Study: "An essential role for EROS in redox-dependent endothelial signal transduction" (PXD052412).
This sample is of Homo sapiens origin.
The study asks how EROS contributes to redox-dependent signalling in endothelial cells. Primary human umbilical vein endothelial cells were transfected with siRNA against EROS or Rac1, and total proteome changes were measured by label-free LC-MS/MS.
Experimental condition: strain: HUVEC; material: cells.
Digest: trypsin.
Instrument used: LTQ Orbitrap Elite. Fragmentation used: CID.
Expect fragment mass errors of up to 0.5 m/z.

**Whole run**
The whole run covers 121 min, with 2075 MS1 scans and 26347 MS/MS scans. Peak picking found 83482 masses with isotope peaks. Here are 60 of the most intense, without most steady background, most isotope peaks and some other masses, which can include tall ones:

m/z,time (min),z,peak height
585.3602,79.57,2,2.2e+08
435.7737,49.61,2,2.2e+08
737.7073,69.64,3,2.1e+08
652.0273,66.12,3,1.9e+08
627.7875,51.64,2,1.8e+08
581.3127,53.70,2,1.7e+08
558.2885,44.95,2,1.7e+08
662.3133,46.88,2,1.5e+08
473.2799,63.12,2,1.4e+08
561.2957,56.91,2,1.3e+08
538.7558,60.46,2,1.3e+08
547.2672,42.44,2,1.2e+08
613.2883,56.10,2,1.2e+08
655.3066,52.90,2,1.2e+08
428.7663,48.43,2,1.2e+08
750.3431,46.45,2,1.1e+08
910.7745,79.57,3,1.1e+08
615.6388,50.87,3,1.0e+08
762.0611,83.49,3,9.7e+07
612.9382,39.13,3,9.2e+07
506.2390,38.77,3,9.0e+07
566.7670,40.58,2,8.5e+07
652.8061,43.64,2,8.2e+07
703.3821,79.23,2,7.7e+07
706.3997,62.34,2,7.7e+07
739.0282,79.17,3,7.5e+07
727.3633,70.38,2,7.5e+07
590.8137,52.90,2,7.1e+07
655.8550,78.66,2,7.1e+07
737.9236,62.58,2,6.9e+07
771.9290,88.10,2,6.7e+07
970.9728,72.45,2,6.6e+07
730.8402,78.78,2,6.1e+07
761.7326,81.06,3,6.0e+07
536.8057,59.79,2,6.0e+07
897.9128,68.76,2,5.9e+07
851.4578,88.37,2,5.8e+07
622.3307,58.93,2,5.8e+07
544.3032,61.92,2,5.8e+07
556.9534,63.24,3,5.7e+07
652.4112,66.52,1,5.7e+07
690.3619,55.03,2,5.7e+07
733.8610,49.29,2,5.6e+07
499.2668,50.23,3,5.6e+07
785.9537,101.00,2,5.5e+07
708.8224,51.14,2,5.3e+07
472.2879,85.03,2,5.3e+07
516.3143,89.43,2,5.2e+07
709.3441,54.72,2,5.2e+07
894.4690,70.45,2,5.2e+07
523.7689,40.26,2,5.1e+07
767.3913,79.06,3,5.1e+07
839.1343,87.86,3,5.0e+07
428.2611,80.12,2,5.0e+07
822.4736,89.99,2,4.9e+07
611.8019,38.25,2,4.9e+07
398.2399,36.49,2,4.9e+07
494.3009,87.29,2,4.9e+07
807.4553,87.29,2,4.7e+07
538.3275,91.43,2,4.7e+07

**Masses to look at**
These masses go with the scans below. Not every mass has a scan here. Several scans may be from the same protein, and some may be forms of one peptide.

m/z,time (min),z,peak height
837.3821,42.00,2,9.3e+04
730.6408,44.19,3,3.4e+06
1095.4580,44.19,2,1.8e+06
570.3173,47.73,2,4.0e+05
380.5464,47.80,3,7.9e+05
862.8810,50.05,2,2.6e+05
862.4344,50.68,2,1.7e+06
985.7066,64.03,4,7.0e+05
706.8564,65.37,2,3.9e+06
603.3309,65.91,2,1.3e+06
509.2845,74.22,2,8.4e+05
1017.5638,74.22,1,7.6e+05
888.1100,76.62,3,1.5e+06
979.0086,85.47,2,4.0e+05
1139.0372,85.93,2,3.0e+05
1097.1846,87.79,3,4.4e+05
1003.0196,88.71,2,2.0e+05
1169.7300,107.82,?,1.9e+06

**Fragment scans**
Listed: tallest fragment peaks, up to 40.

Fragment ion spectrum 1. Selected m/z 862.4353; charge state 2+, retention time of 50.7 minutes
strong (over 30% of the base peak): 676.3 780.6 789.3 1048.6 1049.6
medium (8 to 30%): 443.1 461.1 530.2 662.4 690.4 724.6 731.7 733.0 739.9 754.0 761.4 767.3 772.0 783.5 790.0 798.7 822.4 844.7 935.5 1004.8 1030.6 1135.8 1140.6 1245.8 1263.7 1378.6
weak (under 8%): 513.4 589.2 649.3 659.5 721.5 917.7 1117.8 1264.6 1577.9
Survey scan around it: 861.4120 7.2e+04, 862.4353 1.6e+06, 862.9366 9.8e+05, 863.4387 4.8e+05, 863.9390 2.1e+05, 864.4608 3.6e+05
Best match: VQEQVHTLLSQDQAQ (confident, 99%)
Protein: Cytoskeleton-associated protein 4 (CKAP4, Q07065)
Assigned peaks:
461.1: y4
589.2: y5
676.3: y6
789.3: y7
1140.6: y10
721.5: b6
822.4: b7
935.5: b8
1048.6: b9
1135.8: b10
1263.7: b11
1378.6: b12
754.0: b13++
1577.9: b14
739.9: y13-H2O++
917.7: b8-H2O
1030.6: b9-H2O
1117.8: b10-H2O
1245.8: b11-H2O
780.6: b14-H2O++
1049.6: b9 isotope
1264.6: b11 isotope

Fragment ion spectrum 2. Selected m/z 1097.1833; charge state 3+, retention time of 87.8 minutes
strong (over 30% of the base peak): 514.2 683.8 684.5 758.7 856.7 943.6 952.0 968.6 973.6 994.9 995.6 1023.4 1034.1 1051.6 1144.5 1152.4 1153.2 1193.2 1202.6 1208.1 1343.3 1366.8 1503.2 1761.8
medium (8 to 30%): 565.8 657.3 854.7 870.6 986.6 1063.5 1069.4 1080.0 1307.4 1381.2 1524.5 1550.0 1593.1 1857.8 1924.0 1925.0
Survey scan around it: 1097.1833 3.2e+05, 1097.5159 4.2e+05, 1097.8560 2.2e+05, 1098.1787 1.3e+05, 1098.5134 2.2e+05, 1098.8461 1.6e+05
Best match: ATLDEEDLVDSLSEGDAYPN[+0.9840]GLQVNFHSPR (doubtful, 35%); alternatively ATLDEEDLVDSLSEGDAYPNGLQVN[+0.9840]FHSPR (doubtful, 15%)
Protein: Endothelin-converting enzyme 1 (ECE1, P42892), if the peptide is right
Assigned peaks (top candidate):
856.7: y7
1366.8: y12
683.8: y12++
994.9: y18++
1051.6: y19++
1152.4: y21++
1202.6: y22++
1924.0: b18
1307.4: y24-H2O++
968.6: b9-H2O
1144.5: b22-H2O++
1550.0: b29-NH3++ or y28-H2O++
1925.0: b18 isotope

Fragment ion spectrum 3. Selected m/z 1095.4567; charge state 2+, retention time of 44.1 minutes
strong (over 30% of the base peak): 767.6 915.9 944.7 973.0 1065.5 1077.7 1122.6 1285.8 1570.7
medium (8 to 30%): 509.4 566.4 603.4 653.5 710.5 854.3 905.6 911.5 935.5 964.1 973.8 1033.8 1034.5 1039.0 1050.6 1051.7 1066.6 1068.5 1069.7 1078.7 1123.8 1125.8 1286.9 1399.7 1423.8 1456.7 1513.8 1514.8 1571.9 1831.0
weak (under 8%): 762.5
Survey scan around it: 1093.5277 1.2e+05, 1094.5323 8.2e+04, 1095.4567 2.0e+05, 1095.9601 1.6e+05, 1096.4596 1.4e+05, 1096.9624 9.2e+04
Best match: NMGGPYGGGNYGPGGSGGSGGYGGR (confident, 99%)
Protein: Heterogeneous nuclear ribonucleoproteins A2/B1 (HNRNPA2B1, P22626)
Assigned peaks:
509.4: y5
566.4: y6
653.5: y7
710.5: y8
767.6: y9
911.5: y11
1065.5: y13
1122.6: y14
1285.8: y15
1399.7: y16
1456.7: y17
1513.8: y18
1570.7: y19
1831.0: y21
915.9: y21++
944.7: y22++
973.0: y23++
905.6: b10
1068.5: b11
935.5: y22-H2O++
964.1: y23-H2O++
603.4: b6-NH3
1050.6: b11-H2O
1066.6: y13 isotope
1286.9: y15 isotope
1514.8: y18 isotope
1571.9: y19 isotope

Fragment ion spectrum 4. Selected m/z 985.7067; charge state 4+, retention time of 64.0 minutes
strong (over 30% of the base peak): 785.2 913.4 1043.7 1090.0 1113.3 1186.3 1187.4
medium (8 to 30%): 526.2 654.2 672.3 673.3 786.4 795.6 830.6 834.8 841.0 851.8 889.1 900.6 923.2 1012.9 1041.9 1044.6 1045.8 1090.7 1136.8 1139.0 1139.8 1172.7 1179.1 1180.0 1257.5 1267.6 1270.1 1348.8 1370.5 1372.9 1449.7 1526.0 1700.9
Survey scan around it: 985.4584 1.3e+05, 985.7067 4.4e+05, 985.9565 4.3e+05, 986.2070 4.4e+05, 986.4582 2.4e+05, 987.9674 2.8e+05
Best match: STSEPAVPPEEAEPHTEPEEQVPVEAEPQNIEDEAK selected as M+1 (fairly confident, 90%)
Protein: Aspartyl/asparaginyl beta-hydroxylase (ASPH, Q12797)
Assigned peaks:
1043.7: y9
1172.7: y10
785.2: y14++
1090.0: y29+++
1179.1: y32+++
672.3: b7
830.6: b16++
1136.8: b21++
1186.3: b22++
1348.8: b25++
1372.9: y12 or y24++
1044.6: y9 isotope

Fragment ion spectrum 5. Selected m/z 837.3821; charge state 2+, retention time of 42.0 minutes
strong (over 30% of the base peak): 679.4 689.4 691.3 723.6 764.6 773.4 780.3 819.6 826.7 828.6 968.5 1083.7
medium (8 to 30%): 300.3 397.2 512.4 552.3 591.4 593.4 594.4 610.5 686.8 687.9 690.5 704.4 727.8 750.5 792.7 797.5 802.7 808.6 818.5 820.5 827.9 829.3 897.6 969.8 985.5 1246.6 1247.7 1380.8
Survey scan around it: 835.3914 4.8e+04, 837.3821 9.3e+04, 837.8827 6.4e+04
Best match: DLAQYDAAHHEEFK (confident, 99%)
Protein: Nucleobindin-1 (NUCB1, Q02818)
Assigned peaks:
552.3: y4
689.4: y5
897.6: y7
968.5: y8
1083.7: y9
1246.6: y10
687.9: y11++
723.6: y12++
780.3: y13++
300.3: b3
591.4: b5
985.5: b9
1380.8: b12
764.6: b13++
808.6: y6-H2O
828.6: p-H2O++
829.3: p-NH3++
1247.7: y10 isotope

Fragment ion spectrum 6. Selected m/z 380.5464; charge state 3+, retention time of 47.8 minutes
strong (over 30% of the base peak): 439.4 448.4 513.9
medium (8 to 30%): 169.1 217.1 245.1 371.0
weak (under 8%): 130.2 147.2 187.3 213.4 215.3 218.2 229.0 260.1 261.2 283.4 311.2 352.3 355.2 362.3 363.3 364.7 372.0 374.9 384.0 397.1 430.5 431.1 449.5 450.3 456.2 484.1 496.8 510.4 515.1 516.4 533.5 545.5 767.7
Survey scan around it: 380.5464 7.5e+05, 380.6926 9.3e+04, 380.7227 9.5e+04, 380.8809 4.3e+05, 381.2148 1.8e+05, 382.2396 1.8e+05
Best match: IMEGAQLHIK (confident, 99%)
Protein: Platelet endothelial cell adhesion molecule (PECAM1, P16284)
Assigned peaks:
147.2: y1
260.1: y2
510.4: y4
355.2: y6++
384.0: y7++
448.4: y8++
513.9: y9++
245.1: b2
431.1: b4
439.4: y8-H2O++
217.1: a2

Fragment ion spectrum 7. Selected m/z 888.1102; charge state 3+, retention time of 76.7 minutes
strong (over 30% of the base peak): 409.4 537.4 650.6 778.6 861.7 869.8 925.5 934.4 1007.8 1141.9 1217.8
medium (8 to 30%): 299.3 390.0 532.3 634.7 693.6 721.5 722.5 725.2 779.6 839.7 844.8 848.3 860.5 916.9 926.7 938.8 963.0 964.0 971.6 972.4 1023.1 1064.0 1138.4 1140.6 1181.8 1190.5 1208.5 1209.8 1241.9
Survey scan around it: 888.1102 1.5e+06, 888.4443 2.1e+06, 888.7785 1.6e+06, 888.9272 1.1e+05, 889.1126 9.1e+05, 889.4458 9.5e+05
Best match: IVATSQTSQYGGDLTNTFGAIQYAR (fairly confident, 90%)
Protein: Integrin alpha-2 (ITGA2, P17301)
Assigned peaks:
409.4: y3
537.4: y4
650.6: y5
721.5: y6
778.6: y7
390.0: y7++
925.5: y8
1140.6: y10
1241.9: y11
1190.5: y22++
916.9: b9
869.8: b17++
971.6: b19++
1064.0: b21++
1023.1: y19-H2O++
860.5: b17-H2O++
934.4: b18-H2O++
779.6: y7 isotope
926.7: y8 isotope

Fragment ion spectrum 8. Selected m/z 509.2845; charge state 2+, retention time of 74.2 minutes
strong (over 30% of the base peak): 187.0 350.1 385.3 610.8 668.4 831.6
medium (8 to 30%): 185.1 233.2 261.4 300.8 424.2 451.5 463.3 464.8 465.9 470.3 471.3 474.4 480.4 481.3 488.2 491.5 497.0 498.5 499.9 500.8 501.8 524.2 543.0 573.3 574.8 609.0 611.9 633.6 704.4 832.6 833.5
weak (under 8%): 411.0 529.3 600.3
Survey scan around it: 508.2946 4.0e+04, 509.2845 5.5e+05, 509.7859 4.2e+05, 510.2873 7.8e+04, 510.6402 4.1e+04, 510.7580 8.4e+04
Best match: AIAELGIYPA (confident, 99%)
Protein: ATP synthase F(1) complex subunit beta, mitochondrial (ATP5F1B, P06576)
Assigned peaks:
187.0: y2
350.1: y3
463.3: y4
633.6: y6
185.1: b2
385.3: b4
498.5: b5
668.4: b7
831.6: b8
480.4: b5-H2O
832.6: b8 isotope

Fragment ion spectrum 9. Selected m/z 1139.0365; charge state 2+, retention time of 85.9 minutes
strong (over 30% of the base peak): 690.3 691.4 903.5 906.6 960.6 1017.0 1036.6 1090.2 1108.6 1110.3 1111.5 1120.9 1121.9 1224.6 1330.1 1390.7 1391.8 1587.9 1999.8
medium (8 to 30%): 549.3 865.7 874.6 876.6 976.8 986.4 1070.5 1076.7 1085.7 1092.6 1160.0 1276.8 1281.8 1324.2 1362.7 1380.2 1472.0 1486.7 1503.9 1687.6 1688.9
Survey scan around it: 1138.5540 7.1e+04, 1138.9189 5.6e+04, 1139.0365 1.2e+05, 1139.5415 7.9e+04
Best match: EDLN[+0.9840]GPFLNQLETDPSLDMK (leaning, 75%); alternatively EDLNGPFLN[+0.9840]QLETDPSLDMK (doubtful, 10%)
Protein: Serine/arginine repetitive matrix protein 2 (SRRM2, Q9UQ35)
Assigned peaks (top candidate):
690.3: y6
906.6: y8
1276.8: y11
1390.7: y12
1503.9: y13
874.6: y15++
960.6: y17++
1017.0: y18++
1587.9: b14
1999.8: b18
1486.7: y13-NH3
865.7: y15-H2O++
1224.6: b11-H2O
1391.8: y12 isotope

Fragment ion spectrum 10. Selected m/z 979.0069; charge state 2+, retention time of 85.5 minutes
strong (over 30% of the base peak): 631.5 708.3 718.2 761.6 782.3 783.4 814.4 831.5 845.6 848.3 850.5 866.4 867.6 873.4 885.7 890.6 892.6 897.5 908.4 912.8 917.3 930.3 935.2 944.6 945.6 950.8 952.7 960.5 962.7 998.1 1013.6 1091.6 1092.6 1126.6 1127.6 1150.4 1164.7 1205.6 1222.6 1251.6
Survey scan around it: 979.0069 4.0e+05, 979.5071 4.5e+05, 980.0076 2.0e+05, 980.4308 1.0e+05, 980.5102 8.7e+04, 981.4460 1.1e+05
Best match: KNAFASVILFGTNNSSSIS (fairly confident, 90%)
Protein: Elongation factor 1-gamma (EEF1G, P26641)
Assigned peaks:
708.3: y7
866.4: y9
1013.6: y10
1126.6: y11
718.2: b7
831.5: b8
944.6: b9
1091.6: b10
1092.6: b10 isotope
1127.6: y11 isotope

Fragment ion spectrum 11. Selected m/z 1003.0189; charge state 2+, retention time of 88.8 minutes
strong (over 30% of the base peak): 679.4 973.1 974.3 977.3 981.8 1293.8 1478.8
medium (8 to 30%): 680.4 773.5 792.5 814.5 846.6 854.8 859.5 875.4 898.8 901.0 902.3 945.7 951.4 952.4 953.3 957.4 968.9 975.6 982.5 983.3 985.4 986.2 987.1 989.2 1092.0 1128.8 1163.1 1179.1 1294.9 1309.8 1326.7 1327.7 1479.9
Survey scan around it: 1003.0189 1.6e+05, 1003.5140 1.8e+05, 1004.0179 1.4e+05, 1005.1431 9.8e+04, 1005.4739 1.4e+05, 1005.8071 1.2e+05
Best match: INEGIGQGDLSELPELHAL (leaning, 65%)
Protein: Peroxisomal acyl-coenzyme A oxidase 1 (ACOX1, Q15067), if the peptide is right
Assigned peaks:
679.4: y6
792.5: y7
1293.8: y12
1478.8: y14
1326.7: b13
680.4: y6 isotope
1294.9: y12 isotope
1327.7: b13 isotope
1479.9: y14 isotope

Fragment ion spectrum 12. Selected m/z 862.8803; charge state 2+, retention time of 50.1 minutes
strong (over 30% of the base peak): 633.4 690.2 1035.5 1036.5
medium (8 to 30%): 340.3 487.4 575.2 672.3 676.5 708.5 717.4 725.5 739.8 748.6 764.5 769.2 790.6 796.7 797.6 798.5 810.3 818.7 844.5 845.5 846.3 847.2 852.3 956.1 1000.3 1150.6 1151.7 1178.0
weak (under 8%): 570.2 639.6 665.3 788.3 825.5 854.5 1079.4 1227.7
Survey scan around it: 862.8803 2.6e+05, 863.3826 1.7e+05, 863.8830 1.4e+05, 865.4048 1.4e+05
Best match: MDAEQDPNVQVDHLN (confident, 99%)
Protein: Nucleobindin-1 (NUCB1, Q02818)
Assigned peaks:
725.5: y6
1035.5: y9
1150.6: y10
639.6: y11++
739.8: y13++
575.2: b5
690.2: b6
1000.3: b9
1227.7: b11
672.3: b6-H2O
1036.5: y9 isotope
1151.7: y10 isotope

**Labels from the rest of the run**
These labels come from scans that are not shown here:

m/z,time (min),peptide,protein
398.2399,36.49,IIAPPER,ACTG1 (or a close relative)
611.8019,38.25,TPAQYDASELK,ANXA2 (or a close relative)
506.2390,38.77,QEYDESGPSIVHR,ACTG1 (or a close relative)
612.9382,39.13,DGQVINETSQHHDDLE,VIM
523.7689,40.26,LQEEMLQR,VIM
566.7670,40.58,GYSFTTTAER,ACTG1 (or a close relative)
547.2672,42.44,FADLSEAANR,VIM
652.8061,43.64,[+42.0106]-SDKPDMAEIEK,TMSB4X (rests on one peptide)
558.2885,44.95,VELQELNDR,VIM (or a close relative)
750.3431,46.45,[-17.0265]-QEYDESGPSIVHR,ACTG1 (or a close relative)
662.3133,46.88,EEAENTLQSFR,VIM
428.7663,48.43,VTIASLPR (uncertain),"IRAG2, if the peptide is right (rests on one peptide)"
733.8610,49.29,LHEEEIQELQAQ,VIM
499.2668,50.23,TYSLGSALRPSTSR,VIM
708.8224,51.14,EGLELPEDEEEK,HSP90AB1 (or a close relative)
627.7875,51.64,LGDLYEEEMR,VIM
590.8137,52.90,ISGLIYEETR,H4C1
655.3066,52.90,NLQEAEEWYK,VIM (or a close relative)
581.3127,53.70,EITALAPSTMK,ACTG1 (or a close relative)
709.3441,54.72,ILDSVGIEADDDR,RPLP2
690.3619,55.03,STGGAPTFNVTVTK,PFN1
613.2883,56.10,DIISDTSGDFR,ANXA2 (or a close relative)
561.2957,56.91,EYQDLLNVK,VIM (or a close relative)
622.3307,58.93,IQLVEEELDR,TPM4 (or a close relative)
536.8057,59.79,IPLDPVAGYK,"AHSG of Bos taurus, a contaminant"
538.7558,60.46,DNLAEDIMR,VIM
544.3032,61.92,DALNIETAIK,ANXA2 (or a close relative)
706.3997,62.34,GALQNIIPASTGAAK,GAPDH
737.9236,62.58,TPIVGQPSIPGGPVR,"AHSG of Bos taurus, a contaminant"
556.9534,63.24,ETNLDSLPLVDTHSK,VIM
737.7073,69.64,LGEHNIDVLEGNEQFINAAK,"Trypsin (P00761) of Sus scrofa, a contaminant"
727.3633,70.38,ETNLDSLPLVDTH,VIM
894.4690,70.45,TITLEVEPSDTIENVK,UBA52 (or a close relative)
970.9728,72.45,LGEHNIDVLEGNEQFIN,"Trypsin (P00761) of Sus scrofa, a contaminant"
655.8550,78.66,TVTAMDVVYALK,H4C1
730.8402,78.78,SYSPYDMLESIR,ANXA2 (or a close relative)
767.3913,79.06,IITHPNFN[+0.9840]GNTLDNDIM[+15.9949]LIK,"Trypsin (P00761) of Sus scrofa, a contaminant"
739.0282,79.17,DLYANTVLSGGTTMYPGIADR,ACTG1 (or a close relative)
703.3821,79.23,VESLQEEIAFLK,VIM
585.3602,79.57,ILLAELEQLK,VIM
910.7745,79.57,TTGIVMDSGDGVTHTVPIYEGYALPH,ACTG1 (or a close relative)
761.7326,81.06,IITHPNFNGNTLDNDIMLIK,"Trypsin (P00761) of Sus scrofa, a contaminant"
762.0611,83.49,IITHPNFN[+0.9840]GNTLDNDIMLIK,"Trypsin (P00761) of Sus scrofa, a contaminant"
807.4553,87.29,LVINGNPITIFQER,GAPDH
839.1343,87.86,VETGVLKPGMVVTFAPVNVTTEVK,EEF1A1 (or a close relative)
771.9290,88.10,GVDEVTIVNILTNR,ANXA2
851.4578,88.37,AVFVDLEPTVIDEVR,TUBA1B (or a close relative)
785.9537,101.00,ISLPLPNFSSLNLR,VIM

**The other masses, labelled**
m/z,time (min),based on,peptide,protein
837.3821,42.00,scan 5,DLAQYDAAHHEEFK,NUCB1
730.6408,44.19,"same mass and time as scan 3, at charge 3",NMGGPYGGGNYGPGGSGGSGGYGGR,HNRNPA2B1
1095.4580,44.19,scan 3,NMGGPYGGGNYGPGGSGGSGGYGGR,HNRNPA2B1
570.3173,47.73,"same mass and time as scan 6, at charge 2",IMEGAQLHIK,PECAM1
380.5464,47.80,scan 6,IMEGAQLHIK,PECAM1
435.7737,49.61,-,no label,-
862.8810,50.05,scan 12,MDAEQDPNVQVDHLN,NUCB1
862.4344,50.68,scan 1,VQEQVHTLLSQDQAQ,CKAP4
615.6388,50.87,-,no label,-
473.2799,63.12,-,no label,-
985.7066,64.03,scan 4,STSEPAVPPEEAEPHTEPEEQVPVEAEPQNIEDEAK selected as M+1,ASPH
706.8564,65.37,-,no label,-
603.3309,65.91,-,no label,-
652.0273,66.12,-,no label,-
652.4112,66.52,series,"probably an ethoxylated polymer, in a series with steps of C2H4O",-
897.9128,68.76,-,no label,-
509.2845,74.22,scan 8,AIAELGIYPA,ATP5F1B
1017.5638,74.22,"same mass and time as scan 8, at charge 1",AIAELGIYPA,ATP5F1B
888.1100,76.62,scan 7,IVATSQTSQYGGDLTNTFGAIQYAR,ITGA2
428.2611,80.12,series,"probably an ethoxylated polymer, in a series with steps of C2H4O",-
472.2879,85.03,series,"probably an ethoxylated polymer, in a series with steps of C2H4O",-
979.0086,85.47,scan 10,KNAFASVILFGTNNSSSIS,EEF1G
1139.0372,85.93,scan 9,EDLN[+0.9840]GPFLNQLETDPSLDMK (site uncertain),SRRM2
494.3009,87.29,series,"probably an ethoxylated polymer, in a series with steps of C2H4O",-
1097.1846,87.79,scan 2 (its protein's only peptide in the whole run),ATLDEEDLVDSLSEGDAYPN[+0.9840]GLQVNFHSPR (only a guess),"ECE1, if the peptide is right (rests on one peptide)"
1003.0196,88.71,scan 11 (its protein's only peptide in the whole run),INEGIGQGDLSELPELHAL (uncertain),"ACOX1, if the peptide is right (rests on one peptide)"
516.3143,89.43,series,"probably an ethoxylated polymer, in a series with steps of C2H4O",-
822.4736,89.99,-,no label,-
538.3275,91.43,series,"probably an ethoxylated polymer, in a series with steps of C2H4O",-
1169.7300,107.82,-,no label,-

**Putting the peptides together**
- Scans 5 and 12: 2 peptides of Nucleobindin-1 (NUCB1, Q02818). These scans cover residues 119-133 and 164-177 of its 461 residues.